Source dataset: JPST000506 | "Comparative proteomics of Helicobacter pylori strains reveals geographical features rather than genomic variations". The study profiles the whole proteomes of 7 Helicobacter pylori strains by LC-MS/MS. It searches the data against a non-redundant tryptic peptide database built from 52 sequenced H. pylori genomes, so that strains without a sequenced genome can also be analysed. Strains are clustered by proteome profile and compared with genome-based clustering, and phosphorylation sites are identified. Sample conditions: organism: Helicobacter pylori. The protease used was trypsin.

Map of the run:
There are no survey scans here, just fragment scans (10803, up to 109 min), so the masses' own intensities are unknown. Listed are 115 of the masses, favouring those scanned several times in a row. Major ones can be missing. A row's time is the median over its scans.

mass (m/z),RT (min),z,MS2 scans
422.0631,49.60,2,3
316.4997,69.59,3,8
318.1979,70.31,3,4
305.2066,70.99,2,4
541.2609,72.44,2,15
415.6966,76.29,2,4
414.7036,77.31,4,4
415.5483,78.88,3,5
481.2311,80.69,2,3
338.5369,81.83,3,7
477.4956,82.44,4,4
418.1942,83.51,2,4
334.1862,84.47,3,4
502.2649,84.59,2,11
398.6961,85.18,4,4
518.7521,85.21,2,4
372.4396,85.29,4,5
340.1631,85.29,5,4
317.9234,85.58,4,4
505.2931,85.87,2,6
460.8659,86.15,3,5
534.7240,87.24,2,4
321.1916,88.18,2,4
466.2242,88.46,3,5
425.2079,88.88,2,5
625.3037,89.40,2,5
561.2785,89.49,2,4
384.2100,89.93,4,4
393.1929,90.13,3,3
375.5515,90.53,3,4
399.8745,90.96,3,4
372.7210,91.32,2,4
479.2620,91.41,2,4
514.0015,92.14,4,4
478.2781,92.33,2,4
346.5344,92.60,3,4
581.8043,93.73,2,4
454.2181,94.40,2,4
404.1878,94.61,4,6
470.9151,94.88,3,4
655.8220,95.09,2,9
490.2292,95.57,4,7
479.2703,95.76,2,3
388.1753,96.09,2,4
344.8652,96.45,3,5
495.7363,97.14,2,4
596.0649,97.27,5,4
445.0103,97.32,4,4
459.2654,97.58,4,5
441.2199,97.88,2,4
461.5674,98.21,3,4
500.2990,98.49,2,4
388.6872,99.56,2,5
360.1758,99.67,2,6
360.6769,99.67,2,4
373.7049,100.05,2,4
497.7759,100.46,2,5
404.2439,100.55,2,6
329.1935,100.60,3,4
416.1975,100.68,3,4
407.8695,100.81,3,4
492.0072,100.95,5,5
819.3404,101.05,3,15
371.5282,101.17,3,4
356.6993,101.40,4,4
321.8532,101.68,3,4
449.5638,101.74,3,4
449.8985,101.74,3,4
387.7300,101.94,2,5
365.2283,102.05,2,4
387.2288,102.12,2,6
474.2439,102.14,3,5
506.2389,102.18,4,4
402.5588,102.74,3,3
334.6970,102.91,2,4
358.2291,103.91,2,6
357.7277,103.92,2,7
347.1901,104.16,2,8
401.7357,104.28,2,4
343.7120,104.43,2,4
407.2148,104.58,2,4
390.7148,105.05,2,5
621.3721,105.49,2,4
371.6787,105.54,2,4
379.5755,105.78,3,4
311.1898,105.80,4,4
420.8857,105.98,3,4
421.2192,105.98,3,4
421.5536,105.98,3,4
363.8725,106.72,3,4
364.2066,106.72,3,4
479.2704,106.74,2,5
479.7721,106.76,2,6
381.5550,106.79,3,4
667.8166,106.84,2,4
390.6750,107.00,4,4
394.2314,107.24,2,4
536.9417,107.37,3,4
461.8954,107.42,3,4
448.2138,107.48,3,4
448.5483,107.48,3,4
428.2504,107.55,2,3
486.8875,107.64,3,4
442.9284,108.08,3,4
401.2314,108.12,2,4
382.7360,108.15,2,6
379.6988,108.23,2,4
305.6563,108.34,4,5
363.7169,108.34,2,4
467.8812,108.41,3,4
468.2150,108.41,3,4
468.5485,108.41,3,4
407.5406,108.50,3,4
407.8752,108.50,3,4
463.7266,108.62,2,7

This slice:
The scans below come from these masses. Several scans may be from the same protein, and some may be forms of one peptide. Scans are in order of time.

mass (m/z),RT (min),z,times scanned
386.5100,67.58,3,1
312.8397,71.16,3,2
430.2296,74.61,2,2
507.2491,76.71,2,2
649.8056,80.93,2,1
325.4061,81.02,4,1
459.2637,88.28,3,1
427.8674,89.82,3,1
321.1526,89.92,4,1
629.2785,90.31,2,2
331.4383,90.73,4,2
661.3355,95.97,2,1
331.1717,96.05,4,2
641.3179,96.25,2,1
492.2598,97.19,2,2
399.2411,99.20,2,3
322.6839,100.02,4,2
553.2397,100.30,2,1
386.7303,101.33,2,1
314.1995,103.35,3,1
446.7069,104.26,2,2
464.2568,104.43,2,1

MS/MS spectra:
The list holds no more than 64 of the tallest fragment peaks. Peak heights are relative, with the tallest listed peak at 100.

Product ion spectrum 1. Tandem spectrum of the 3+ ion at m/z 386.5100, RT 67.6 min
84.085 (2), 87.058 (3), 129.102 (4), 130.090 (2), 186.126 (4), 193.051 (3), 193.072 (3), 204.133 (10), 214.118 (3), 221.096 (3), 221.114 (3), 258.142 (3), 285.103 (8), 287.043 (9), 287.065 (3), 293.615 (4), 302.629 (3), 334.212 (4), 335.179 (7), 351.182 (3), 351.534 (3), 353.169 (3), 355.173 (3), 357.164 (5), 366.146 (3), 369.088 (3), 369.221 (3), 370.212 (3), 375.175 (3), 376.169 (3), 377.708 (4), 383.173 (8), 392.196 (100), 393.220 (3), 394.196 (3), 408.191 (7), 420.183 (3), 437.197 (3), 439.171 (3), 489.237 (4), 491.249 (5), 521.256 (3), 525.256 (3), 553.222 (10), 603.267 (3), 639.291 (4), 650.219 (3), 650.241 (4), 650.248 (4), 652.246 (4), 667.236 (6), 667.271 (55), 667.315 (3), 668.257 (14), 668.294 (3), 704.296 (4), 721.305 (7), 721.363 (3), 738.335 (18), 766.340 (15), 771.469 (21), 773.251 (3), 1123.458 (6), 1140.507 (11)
Peptide: M(ox)HPGNNVGMGK
Confidence in the match: 0.99
Protein: Large ribosomal subunit protein bL27 (rpmA, P56050)
Assignments: 129.102 -> y1-H2O, 186.126 -> y2-H2O, 204.133 -> y2, 214.118 -> internal-NV, 285.103 -> b2, 335.179 -> y3, 375.175 -> y4-NH3, 392.196 -> y4, 439.171 -> b4, 553.222 -> b5, 603.267 -> b6-CH4SO, 650.241 -> b6-NH3, 667.271 -> b6, 738.335 -> a7, 766.340 -> b7

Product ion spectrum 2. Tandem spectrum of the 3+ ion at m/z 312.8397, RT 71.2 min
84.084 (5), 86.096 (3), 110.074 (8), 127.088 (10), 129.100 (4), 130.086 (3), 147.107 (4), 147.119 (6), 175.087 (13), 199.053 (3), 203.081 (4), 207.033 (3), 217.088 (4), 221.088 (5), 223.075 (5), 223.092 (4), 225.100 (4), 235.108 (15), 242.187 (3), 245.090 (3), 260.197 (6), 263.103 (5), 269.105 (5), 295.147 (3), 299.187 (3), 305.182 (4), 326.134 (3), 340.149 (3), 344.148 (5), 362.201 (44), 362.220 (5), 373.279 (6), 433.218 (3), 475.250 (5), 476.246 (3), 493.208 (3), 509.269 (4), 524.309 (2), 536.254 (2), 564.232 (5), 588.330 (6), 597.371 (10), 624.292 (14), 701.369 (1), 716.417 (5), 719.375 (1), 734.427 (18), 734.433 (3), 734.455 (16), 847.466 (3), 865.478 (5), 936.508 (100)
Peptide: AMHSHILK
Confidence in the match: 0.50
Could also be: AMHSHIIK, 0.50
The sequence fits with Ile and with Leu.
Protein: Phosphate acetyltransferase (EGM89_07815, A0AB74KL00)
Assignments (best match): 86.096 -> immonium L/I, 129.100 -> y1-H2O, 130.086 -> y1-NH3, 175.087 -> a2, 203.081 -> b2, 242.187 -> y2-H2O, 260.197 -> y2, 299.187 -> y5²⁺, 340.149 -> b3, 373.279 -> y3, 564.232 -> b5, 597.371 -> y5, 716.417 -> y6-H2O, 734.433 -> y6, 847.466 -> y7-H2O, 865.478 -> y7, 936.508 -> p

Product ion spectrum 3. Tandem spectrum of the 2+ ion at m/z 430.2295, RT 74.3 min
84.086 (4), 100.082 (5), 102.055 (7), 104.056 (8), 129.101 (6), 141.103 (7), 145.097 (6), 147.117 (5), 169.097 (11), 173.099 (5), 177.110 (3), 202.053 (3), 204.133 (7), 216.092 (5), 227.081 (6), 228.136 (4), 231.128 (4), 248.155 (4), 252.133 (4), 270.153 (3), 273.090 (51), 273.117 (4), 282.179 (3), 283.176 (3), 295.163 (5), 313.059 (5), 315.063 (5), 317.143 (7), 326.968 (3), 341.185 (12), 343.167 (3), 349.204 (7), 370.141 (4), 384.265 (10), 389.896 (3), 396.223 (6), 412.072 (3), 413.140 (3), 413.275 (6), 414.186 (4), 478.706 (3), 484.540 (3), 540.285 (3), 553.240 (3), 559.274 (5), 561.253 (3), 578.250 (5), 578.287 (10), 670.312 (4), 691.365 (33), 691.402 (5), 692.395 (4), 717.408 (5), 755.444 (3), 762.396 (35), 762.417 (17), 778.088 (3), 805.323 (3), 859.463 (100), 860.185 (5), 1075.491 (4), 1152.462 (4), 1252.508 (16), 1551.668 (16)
Peptide: PALNDTTK
Confidence in the match: 0.98
Protein: Outer membrane protein (omp29, A0A7G1HM45)
Assignments: 129.101 -> y1-H2O, 141.103 -> a2, 169.097 -> b2, 282.179 -> b3, 349.204 -> y3, 396.223 -> b4, 561.253 -> y5-NH3, 578.287 -> y5, 691.365 -> y6, 762.396 -> y7

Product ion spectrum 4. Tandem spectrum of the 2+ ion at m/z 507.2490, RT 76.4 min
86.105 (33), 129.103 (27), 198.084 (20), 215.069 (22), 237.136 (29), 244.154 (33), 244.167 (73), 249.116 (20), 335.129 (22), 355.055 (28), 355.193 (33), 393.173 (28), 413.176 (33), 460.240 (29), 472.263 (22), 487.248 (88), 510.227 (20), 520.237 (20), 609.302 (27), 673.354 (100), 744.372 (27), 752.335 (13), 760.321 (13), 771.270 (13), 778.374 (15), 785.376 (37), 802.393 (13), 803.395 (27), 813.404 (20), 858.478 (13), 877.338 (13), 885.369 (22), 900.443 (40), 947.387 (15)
Peptide: NPESVNEPK
Confidence in the match: 0.95
Protein: UDP-3-O-acylglucosamine N-acyltransferase (lpxD, O24991)
Assignments: 129.103 -> y1-H2O, 244.167 -> y2, 355.193 -> y3-H2O, 487.248 -> y4, 510.227 -> b5-NH3, 673.354 -> y6, 752.335 -> b7-H2O, 785.376 -> y7-NH3, 802.393 -> y7

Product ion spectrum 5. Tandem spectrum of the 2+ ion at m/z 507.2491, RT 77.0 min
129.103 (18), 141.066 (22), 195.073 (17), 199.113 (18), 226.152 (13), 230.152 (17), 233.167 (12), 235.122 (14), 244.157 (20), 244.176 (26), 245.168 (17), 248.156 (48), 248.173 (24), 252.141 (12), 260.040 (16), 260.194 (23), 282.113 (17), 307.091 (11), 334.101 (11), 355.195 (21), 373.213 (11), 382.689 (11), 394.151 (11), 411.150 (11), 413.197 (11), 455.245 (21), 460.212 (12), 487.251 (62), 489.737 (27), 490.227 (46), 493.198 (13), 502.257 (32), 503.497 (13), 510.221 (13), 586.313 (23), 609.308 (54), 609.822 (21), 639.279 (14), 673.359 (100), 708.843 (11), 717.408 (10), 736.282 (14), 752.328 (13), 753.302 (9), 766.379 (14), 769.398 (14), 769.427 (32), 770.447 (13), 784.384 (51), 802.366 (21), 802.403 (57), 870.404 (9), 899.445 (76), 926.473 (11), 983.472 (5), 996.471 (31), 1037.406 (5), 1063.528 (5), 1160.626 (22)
Same precursor as scan 4. The peaks in common include scan 4's y4, y6 and y7.
Peptide: NPESVNEPK
Confidence in the match: 0.99
Protein: UDP-3-O-acylglucosamine N-acyltransferase (lpxD, O24991)
Assignments: 129.103 -> y1-H2O, 195.073 -> b2-NH3, 235.122 -> y4-H2O²⁺, 355.195 -> y3-H2O, 373.213 -> y3, 411.150 -> b4-NH3, 487.251 -> y4, 510.221 -> b5-NH3, 586.313 -> y5, 673.359 -> y6, 752.328 -> b7-H2O, 753.302 -> b7-NH3, 784.384 -> y7-H2O, 802.403 -> y7, 899.445 -> y8

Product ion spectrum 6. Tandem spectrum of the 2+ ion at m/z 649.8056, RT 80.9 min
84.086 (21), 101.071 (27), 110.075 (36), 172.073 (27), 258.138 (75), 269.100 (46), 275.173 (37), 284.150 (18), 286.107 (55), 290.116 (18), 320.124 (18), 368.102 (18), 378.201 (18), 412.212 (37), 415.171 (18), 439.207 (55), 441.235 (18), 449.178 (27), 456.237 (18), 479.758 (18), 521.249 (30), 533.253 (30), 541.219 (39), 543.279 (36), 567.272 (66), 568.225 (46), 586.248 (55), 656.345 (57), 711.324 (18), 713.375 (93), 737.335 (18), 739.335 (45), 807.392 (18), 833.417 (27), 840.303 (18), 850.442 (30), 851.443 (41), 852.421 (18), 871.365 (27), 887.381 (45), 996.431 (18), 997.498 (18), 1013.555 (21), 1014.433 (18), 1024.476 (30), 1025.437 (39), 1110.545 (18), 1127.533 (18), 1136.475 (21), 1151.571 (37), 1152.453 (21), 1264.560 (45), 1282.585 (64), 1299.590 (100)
Peptide: NGNYHGIMHQK
Confidence in the match: 0.99
Protein: phospholipase D (F7218_01090, A0A7K1NYJ6)
Assignments: 101.071 -> immonium Q, 172.073 -> b2, 275.173 -> y2, 415.171 -> internal-NYH, 449.178 -> b4, 543.279 -> y4, 568.225 -> b5-H2O, 586.248 -> b5, 656.345 -> y5, 713.375 -> y6, 833.417 -> y7-NH3, 850.442 -> y7, 887.381 -> b8, 1127.533 -> y9

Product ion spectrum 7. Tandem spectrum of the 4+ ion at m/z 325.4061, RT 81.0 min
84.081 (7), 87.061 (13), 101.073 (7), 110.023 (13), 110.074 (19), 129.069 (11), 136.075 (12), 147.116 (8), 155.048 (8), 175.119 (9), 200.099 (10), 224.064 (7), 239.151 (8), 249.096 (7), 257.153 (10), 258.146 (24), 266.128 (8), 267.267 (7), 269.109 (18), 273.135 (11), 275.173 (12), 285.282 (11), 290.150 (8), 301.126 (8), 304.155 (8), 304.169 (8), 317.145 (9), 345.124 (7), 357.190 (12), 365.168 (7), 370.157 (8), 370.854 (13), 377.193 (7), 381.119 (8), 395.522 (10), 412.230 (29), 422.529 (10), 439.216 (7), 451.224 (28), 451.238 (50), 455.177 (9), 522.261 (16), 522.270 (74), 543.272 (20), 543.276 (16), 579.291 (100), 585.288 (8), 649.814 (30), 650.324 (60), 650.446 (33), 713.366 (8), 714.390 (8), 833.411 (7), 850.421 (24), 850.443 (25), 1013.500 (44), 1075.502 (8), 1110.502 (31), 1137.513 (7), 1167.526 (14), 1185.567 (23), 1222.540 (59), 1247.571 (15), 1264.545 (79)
The same neutral mass as scan 6, in a different charge state and at about the same time. The peaks in common include that scan's y2, y4, y6 and y7.
Peptide: NGNYHGIMHQK
Confidence in the match: 0.99
Protein: phospholipase D (F7218_01090, A0A7K1NYJ6)
Assignments: 84.081 -> immonium K-NH3, 110.074 -> immonium H, 136.075 -> immonium Y, 155.048 -> b2-NH3, 258.146 -> y2-NH3, 275.173 -> y2, 357.190 -> y6²⁺, 370.157 -> b7-NH3²⁺, 395.522 -> y10³⁺, 412.230 -> y3, 543.272 -> y4, 713.366 -> y6, 833.411 -> y7-NH3, 850.443 -> y7, 1013.500 -> y8, 1110.502 -> y9-NH3, 1167.526 -> y10-NH3

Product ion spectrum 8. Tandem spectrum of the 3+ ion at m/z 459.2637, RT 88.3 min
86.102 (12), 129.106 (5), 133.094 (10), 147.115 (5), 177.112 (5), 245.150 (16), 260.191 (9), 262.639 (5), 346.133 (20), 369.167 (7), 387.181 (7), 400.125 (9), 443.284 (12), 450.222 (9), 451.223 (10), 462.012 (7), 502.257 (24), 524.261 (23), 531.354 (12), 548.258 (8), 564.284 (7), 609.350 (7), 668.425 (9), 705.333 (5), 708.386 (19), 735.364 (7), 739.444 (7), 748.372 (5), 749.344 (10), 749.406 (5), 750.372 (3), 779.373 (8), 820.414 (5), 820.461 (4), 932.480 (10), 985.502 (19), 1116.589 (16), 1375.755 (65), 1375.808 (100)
Peptide: TREHLAHSAILK
Confidence in the match: 0.99
Protein: Copper-transporting ATPase (AM496_01900, A0ABD4B6E9)
Assignments: 147.115 -> y1, 262.639 -> b4²⁺, 502.257 -> b9²⁺, 524.261 -> b4, 531.354 -> y5, 668.425 -> y6, 708.386 -> b6, 739.444 -> y7, 932.480 -> b8, 985.502 -> b9-H2O, 1116.589 -> b10

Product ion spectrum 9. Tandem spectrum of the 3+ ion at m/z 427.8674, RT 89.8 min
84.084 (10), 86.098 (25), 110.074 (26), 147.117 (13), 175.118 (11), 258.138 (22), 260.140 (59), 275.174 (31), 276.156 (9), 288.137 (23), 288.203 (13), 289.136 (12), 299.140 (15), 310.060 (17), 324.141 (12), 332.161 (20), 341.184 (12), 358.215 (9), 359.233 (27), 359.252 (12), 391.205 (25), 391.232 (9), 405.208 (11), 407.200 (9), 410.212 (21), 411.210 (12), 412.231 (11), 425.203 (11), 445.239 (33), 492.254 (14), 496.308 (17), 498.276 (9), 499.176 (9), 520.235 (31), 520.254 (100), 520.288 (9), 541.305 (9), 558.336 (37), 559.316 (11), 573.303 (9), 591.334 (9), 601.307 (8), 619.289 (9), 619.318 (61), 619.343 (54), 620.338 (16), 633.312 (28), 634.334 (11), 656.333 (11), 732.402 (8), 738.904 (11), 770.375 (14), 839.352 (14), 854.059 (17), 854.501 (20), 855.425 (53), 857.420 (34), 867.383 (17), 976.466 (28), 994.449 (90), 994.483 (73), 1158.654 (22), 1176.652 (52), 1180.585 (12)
Peptide: TWHSNC(cam)HALR
Confidence in the match: 0.99
Protein: (Fe-S)-binding protein (EC547_03730, A0AB37V004)
Assignments: 86.098 -> immonium L/I, 110.074 -> immonium H, 175.118 -> y1, 260.140 -> a2, 288.137 -> b2, 288.203 -> y2, 332.161 -> y8³⁺, 359.233 -> y3, 496.308 -> y4, 499.176 -> internal-HSNC(cam), 656.333 -> y5, 770.375 -> y6, 857.420 -> y7, 976.466 -> y8-H2O, 994.449 -> y8

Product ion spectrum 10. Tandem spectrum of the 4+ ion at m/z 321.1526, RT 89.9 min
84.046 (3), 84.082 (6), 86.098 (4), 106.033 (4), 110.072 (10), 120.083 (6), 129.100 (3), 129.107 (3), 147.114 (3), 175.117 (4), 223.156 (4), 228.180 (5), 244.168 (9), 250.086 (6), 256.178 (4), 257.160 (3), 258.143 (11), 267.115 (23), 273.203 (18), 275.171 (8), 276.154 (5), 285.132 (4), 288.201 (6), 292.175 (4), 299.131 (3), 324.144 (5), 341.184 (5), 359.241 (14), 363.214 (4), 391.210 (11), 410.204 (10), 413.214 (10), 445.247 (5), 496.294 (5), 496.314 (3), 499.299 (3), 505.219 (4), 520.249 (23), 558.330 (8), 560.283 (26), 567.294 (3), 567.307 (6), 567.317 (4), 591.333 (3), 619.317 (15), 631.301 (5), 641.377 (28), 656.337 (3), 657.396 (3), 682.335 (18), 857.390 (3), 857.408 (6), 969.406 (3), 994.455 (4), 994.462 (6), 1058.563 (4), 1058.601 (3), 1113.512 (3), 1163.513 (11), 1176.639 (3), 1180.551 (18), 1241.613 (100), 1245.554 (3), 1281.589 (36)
Same neutral mass as scan 9, in a different charge state and at about the same time. Recurring here: that scan's y1, y2, y3, y5, y7 and y8.
Peptide: TWHSNC(cam)HALR
Confidence in the match: 0.90
Protein: (Fe-S)-binding protein (EC547_03730, A0AB37V004)
Assignments: 86.098 -> immonium L/I, 110.072 -> immonium H, 175.117 -> y1, 288.201 -> y2, 359.241 -> y3, 496.294 -> y4, 656.337 -> y5, 857.408 -> y7, 994.462 -> y8, 1163.513 -> y9-NH3, 1180.551 -> y9, 1281.589 -> p

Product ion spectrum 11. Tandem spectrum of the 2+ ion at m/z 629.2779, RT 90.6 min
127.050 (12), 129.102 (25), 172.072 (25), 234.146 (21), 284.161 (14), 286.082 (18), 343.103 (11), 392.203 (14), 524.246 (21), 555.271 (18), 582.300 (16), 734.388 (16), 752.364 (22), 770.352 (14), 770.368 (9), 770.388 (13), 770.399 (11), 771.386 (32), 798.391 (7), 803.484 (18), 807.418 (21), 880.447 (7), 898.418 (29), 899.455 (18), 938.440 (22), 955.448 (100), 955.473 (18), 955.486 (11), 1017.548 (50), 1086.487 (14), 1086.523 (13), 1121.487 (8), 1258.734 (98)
Peptide: GNMGQTNYSASK
Confidence in the match: 0.99
Protein: 3-oxoacyl-[acyl-carrier-protein] reductase (fabG, A0AAW8XDG8)
Assignments: 129.102 -> y1-H2O, 172.072 -> b2, 234.146 -> y2, 286.082 -> b3-NH3, 343.103 -> b4-NH3, 555.271 -> y5, 752.364 -> y7-H2O, 770.368 -> y7, 898.418 -> y8, 955.448 -> y9, 1086.487 -> y10

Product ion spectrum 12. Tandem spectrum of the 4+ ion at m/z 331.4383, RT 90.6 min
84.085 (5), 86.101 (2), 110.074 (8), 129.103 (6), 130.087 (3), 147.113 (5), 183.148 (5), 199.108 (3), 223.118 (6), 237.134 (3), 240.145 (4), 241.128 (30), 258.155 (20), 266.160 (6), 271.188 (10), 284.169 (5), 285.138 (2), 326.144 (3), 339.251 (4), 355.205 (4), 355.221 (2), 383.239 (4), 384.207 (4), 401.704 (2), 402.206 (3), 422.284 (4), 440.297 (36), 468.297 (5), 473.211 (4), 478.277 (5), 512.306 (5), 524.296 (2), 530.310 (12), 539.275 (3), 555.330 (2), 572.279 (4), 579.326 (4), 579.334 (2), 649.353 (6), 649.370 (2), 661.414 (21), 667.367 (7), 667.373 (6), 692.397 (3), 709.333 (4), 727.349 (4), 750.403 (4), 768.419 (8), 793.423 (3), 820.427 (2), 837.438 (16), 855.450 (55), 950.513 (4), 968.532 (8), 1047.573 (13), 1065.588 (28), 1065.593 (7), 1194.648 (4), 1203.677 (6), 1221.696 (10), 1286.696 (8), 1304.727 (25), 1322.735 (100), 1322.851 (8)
Peptide: TRPLSTHFVHK
Confidence in the match: 0.75
Assignments: 110.074 -> immonium H, 129.103 -> y1-H2O, 130.087 -> y1-NH3, 147.113 -> y1, 237.134 -> internal-VH, 240.145 -> b2-H2O, 241.128 -> b2-NH3, 258.155 -> b2, 266.160 -> y2-H2O, 284.169 -> y2, 326.144 -> internal-STH, 355.205 -> b3, 383.239 -> y3, 440.297 -> a4, 468.297 -> b4, 473.211 -> internal-STHF, 524.296 -> y9-H2O²⁺, 530.310 -> y4, 555.330 -> b5, 667.367 -> y5, 750.403 -> y6-H2O, 768.419 -> y6, 793.423 -> b7, 837.438 -> y7-H2O, 855.450 -> y7, 950.513 -> y8-H2O, 968.532 -> y8, 1047.573 -> y9-H2O, 1065.588 -> y9, 1203.677 -> y10-H2O, 1221.696 -> y10, 1322.735 -> p

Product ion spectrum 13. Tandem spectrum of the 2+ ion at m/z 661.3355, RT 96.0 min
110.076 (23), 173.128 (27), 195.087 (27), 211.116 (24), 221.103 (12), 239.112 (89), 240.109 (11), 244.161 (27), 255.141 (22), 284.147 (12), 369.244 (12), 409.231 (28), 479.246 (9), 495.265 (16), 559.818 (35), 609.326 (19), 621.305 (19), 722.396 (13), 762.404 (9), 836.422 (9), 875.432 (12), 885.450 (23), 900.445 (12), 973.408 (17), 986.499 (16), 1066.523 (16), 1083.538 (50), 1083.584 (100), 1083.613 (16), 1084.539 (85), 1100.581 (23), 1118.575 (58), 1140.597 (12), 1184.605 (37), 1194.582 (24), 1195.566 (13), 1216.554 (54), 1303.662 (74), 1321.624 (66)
Peptide: HTPTYIAEHPR
Confidence in the match: 0.99
Protein: Uncharacterized protein (ATCC43526_ICEHptfs3_16, A0A060CQR7)
Assignments: 211.116 -> a2, 221.103 -> b2-H2O, 239.112 -> b2, 255.141 -> y2-NH3, 409.231 -> y3, 722.396 -> y6, 885.450 -> y7, 986.499 -> y8, 1066.523 -> y9-NH3, 1083.538 -> y9, 1184.605 -> y10

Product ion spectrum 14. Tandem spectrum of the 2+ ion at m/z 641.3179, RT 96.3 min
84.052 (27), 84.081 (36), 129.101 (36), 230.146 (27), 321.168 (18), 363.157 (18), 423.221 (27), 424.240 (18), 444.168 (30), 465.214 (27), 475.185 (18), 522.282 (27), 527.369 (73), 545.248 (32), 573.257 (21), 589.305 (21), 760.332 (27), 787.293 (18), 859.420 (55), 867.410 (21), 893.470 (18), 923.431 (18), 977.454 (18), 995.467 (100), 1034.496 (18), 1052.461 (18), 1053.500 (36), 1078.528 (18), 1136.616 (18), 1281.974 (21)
Peptide: TKEE(cam)SQVFEK
Confidence in the match: 0.65
Protein: a variant or close relative of Phosphoenolpyruvate synthase (ppsA, P56070), if the peptide is right
Assignments: 84.081 -> immonium K-NH3, 129.101 -> y1-H2O, 230.146 -> b2, 423.221 -> y3, 522.282 -> y4, 545.248 -> b4, 760.332 -> b6, 923.431 -> y7, 1052.461 -> y8

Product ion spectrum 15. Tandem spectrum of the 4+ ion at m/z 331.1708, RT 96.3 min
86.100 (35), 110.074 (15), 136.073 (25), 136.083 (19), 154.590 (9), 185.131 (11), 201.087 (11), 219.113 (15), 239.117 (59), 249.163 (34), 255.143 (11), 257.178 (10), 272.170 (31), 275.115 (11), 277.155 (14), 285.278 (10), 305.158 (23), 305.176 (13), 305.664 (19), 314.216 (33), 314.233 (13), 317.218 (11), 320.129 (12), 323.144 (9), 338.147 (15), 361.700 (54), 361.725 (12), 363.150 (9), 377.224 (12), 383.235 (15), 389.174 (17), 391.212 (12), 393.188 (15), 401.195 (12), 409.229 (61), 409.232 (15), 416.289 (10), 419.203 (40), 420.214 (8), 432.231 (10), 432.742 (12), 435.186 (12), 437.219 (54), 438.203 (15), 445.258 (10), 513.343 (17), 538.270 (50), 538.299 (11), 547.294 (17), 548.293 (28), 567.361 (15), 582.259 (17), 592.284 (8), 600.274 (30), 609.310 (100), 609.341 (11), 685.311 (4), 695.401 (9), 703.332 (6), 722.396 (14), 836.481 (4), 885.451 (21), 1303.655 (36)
The same neutral mass as scan 13, in a different charge state and at about the same time. Recurring here: scan 13's b2, y3, y6 and y7.
Peptide: HTPTYIAEHPR
Confidence in the match: 0.99
Protein: Uncharacterized protein (ATCC43526_ICEHptfs3_16, A0A060CQR7)
Assignments: 110.074 -> immonium H, 136.073 -> immonium Y, 201.087 -> internal-AE, 219.113 -> b4²⁺, 239.117 -> b2, 255.143 -> y2-NH3, 272.170 -> y2, 277.155 -> internal-YI, 305.158 -> y5²⁺, 338.147 -> internal-AEH, 361.700 -> y6²⁺, 409.232 -> y3, 419.203 -> b4-H2O, 437.219 -> b4, 538.270 -> y4, 582.259 -> b5-H2O, 592.284 -> y5-NH3, 600.274 -> b5, 609.310 -> y5, 722.396 -> y6, 885.451 -> y7

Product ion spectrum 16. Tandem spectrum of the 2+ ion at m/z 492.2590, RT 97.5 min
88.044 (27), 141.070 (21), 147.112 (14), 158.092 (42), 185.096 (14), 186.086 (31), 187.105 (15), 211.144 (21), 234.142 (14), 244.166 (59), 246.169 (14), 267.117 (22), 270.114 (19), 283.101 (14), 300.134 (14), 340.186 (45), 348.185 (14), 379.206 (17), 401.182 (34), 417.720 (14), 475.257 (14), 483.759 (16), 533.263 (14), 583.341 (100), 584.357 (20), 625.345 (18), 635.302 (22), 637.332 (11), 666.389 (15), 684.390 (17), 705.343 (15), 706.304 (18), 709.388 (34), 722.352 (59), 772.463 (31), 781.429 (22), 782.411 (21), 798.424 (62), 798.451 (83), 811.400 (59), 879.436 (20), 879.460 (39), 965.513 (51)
Peptide: NANTPLEPK
Confidence in the match: 0.95
Protein: Campylobacter invasion antigen D C-terminal domain-containing protein (HPATCC43504_00360, A0AAD1DDQ7)
Assignments: 147.112 -> y1, 158.092 -> a2, 186.086 -> b2, 244.166 -> y2, 283.101 -> b3-NH3, 300.134 -> b3, 340.186 -> internal-PLE, 401.182 -> b4, 583.341 -> y5, 666.389 -> y6-H2O, 684.390 -> y6, 722.352 -> b7-H2O, 798.424 -> y7

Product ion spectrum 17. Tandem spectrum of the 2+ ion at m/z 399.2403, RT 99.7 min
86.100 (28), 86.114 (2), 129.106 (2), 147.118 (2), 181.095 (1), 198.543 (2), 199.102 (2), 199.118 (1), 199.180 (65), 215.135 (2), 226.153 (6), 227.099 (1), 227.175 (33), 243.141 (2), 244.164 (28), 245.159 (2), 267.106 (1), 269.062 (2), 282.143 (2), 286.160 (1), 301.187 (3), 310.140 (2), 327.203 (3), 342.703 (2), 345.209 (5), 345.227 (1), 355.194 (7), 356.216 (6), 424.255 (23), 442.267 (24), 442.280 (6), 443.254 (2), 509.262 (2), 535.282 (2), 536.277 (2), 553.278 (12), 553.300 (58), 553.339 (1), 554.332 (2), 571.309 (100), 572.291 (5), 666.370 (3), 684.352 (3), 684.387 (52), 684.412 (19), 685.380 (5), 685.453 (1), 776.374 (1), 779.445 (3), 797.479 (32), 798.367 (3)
Peptide: IIEPTPK
Confidence in the match: 0.98
Protein: NADH-quinone oxidoreductase (DD776_06975, A0A438YY51)
Assignments: 199.180 -> a2, 226.153 -> y2-H2O, 227.175 -> b2, 244.164 -> y2, 286.160 -> y5²⁺, 327.203 -> y3-H2O, 342.703 -> y6²⁺, 345.209 -> y3, 356.216 -> b3, 424.255 -> y4-H2O, 442.267 -> y4, 553.300 -> y5-H2O, 571.309 -> y5, 666.370 -> y6-H2O, 684.387 -> y6, 797.479 -> p

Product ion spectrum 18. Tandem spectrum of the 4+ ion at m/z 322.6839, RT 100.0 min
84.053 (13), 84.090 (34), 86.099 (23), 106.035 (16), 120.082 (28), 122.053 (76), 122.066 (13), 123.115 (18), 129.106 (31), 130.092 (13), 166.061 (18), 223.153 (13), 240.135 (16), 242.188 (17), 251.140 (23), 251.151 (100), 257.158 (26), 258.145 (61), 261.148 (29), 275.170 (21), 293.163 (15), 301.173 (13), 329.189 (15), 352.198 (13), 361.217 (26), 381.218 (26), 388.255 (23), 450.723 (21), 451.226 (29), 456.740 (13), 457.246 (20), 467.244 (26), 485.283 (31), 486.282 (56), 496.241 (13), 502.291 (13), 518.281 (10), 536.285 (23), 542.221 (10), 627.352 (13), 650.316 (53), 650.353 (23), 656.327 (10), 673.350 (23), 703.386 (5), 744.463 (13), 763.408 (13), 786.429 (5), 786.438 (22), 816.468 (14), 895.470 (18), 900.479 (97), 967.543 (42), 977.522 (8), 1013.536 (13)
Peptide: LHPTHSINIQK
Confidence in the match: 0.50
Could also be: LHPTHSLNIQK, 0.50
The sequence fits with Ile and with Leu.
Protein: Methyltransferase domain-containing protein (RGC63_05720, A0AAW9KDB5)
Assignments (best match): 86.099 -> immonium L/I, 223.153 -> a2, 251.151 -> b2, 258.145 -> y2-NH3, 275.170 -> y2, 388.255 -> y3, 502.291 -> y4, 536.285 -> internal-PTHSI, 673.350 -> b6, 786.429 -> b7, 900.479 -> b8, 1013.536 -> b9

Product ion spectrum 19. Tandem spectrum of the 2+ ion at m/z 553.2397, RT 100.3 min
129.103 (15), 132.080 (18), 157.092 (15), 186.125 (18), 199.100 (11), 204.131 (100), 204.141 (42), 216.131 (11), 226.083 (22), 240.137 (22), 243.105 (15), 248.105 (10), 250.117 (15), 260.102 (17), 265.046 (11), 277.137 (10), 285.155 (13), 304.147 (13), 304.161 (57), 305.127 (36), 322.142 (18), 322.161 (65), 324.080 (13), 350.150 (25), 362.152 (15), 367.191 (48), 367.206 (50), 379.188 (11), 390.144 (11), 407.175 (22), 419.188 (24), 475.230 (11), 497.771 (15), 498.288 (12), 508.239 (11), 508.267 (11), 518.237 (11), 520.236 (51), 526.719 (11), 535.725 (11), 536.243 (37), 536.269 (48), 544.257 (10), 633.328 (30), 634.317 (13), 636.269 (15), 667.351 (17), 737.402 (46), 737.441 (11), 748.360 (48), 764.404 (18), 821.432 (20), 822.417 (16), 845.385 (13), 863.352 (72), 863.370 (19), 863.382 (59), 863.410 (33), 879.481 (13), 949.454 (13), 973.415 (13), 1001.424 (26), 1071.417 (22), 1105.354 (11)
Peptide: NQDDLTDER
Confidence in the match: 0.99
Protein: Flavodoxin (fldA, Q9ZK53)
Assignments: 226.083 -> b2-NH3, 243.105 -> b2, 304.161 -> y2, 419.188 -> y3, 520.236 -> y4, 633.328 -> y5, 748.360 -> y6, 863.370 -> y7, 973.415 -> y8-H2O

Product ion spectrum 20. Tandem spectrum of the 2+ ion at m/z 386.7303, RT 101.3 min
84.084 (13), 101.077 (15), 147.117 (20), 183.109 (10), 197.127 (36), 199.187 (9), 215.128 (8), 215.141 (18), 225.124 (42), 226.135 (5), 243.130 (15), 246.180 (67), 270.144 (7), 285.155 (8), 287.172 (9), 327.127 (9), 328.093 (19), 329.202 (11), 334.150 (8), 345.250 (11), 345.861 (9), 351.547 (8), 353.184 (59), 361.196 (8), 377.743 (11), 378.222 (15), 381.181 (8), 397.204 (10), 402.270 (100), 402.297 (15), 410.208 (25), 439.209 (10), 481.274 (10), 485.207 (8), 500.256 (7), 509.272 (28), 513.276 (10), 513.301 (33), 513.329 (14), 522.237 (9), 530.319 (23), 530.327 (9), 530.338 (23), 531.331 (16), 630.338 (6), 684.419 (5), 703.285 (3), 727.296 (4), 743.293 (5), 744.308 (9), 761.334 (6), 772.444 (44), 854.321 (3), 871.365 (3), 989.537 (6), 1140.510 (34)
Peptide: EIQGVVK
Confidence in the match: 0.90
Protein: Microcin C ABC transporter permease YejB (HK440_06930, A0AAE7DV09)
Assignments: 215.141 -> a2, 225.124 -> b2-H2O, 243.130 -> b2, 246.180 -> y2, 285.155 -> internal-QGV, 345.250 -> y3, 353.184 -> b3-H2O, 402.270 -> y4, 509.272 -> b5-H2O, 513.301 -> y5-NH3, 530.327 -> y5

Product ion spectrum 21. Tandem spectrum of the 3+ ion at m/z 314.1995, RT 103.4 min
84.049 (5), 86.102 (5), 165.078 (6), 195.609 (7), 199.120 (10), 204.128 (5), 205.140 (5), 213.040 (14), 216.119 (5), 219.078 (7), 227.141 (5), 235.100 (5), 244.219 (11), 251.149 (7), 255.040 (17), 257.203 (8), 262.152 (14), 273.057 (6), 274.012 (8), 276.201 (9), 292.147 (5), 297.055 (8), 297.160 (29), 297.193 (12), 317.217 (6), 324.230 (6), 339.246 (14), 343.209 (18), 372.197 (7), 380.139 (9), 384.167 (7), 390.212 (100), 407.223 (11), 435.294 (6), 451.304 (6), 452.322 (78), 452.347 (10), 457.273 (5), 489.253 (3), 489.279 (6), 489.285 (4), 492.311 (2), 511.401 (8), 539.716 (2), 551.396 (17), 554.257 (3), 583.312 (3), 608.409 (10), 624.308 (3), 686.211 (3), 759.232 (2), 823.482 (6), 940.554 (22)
Peptide: KPLLVGASR
Confidence in the match: 0.55
Protein: Bifunctional dihydropteroate synthase/dihydropteroate reductase (folP, O25830), if the peptide is right
Assignments: 195.609 -> y4²⁺, 262.152 -> y2, 276.201 -> b5²⁺, 324.230 -> internal-PLL, 372.197 -> y4-H2O, 390.212 -> y4, 435.294 -> b4-NH3, 452.322 -> b4, 489.279 -> y5, 551.396 -> b5, 608.409 -> b6

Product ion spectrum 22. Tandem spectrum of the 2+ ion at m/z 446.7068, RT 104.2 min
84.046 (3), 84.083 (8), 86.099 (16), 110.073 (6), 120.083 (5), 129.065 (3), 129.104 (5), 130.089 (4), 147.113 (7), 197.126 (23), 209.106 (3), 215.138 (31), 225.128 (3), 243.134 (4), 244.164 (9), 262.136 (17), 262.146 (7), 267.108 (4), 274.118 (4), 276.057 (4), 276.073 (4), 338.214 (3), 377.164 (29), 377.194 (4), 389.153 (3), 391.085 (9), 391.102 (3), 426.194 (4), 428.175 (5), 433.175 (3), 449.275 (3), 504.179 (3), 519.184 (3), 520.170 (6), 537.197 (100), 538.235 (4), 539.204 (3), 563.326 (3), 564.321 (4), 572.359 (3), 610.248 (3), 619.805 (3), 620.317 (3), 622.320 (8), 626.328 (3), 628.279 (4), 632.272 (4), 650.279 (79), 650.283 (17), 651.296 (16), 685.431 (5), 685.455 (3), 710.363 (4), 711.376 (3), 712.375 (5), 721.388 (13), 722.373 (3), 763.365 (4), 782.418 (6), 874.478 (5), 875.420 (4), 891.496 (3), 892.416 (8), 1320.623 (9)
Peptide: EILC(cam)DDK
Confidence in the match: 0.99
Protein: Cag pathogenicity island protein (HP0545, Q75X70)
Assignments: 129.104 -> y1-H2O, 147.113 -> y1, 215.138 -> a2, 243.134 -> b2, 377.164 -> y3, 504.179 -> internal-LC(cam)DD, 519.184 -> y4-H2O, 520.170 -> y4-NH3, 537.197 -> y4, 632.272 -> y5-H2O, 650.283 -> y5, 763.365 -> y6

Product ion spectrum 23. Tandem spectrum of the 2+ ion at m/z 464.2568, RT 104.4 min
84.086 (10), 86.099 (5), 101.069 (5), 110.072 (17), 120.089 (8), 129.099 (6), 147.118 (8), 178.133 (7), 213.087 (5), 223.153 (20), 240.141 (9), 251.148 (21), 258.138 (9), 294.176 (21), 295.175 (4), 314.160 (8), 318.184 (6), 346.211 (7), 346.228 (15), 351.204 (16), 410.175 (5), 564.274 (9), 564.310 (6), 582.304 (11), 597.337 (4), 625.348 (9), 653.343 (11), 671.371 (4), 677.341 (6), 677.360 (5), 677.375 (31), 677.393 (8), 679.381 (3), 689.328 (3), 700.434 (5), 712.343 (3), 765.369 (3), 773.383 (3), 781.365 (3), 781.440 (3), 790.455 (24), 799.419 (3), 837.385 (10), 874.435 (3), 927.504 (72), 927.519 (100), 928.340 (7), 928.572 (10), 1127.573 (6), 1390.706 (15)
Peptide: HLISMAQK
Confidence in the match: 0.98
Protein: Endonuclease III (nth, A0AAN1K0L1)
Assignments: 86.099 -> immonium L/I, 101.069 -> immonium Q, 110.072 -> immonium H, 223.153 -> a2, 251.148 -> b2, 346.211 -> y3, 346.228 -> b3-H2O, 564.274 -> y5, 582.304 -> b5, 625.348 -> a6, 653.343 -> b6, 677.360 -> y6, 790.455 -> y7, 927.504 -> p

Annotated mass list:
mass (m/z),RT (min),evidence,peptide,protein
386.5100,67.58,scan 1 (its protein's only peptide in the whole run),M(ox)HPGNNVGMGK,rpmA (rests on one peptide)
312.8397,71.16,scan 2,AMHSHILK (I or L uncertain),Phosphate acetyltransferase (A0AB74KL00)
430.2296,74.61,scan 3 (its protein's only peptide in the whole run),PALNDTTK,omp29 (rests on one peptide)
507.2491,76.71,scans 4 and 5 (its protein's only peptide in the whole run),NPESVNEPK,lpxD (rests on one peptide)
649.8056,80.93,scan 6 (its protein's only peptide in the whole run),NGNYHGIMHQK,phospholipase D (A0A7K1NYJ6) (rests on one peptide)
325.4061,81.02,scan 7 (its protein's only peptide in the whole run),NGNYHGIMHQK,phospholipase D (A0A7K1NYJ6) (rests on one peptide)
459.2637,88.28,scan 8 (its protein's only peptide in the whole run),TREHLAHSAILK,Copper-transporting ATPase (A0ABD4B6E9) (rests on one peptide)
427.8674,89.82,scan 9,TWHSNC(cam)HALR,(Fe-S)-binding protein (A0AB37V004)
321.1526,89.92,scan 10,TWHSNC(cam)HALR,(Fe-S)-binding protein (A0AB37V004)
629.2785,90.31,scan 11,GNMGQTNYSASK,fabG
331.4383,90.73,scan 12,TRPLSTHFVHK (uncertain),-
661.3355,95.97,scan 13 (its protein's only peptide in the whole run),HTPTYIAEHPR,Uncharacterized protein (A0A060CQR7) (rests on one peptide)
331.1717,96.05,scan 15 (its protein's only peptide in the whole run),HTPTYIAEHPR,Uncharacterized protein (A0A060CQR7) (rests on one peptide)
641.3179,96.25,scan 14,TKEE(cam)SQVFEK (uncertain),"a variant or close relative of ppsA, if the peptide is right"
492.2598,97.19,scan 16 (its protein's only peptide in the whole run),NANTPLEPK,Campylobacter invasion antigen D C-terminal domain-containing protein (A0AAD1DDQ7) (rests on one peptide)
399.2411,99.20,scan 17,IIEPTPK,NADH-quinone oxidoreductase (A0A438YY51)
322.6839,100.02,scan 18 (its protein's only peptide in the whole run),LHPTHSINIQK (I or L uncertain),Methyltransferase domain-containing protein (A0AAW9KDB5) (rests on one peptide)
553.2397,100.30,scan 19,NQDDLTDER,fldA
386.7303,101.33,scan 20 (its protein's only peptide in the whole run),EIQGVVK,Microcin C ABC transporter permease YejB (A0AAE7DV09) (rests on one peptide)
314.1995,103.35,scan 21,KPLLVGASR (uncertain),"folP, if the peptide is right"
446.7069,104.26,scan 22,EILC(cam)DDK,Cag pathogenicity island protein (Q75X70)
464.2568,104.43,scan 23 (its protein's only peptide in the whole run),HLISMAQK,nth (rests on one peptide)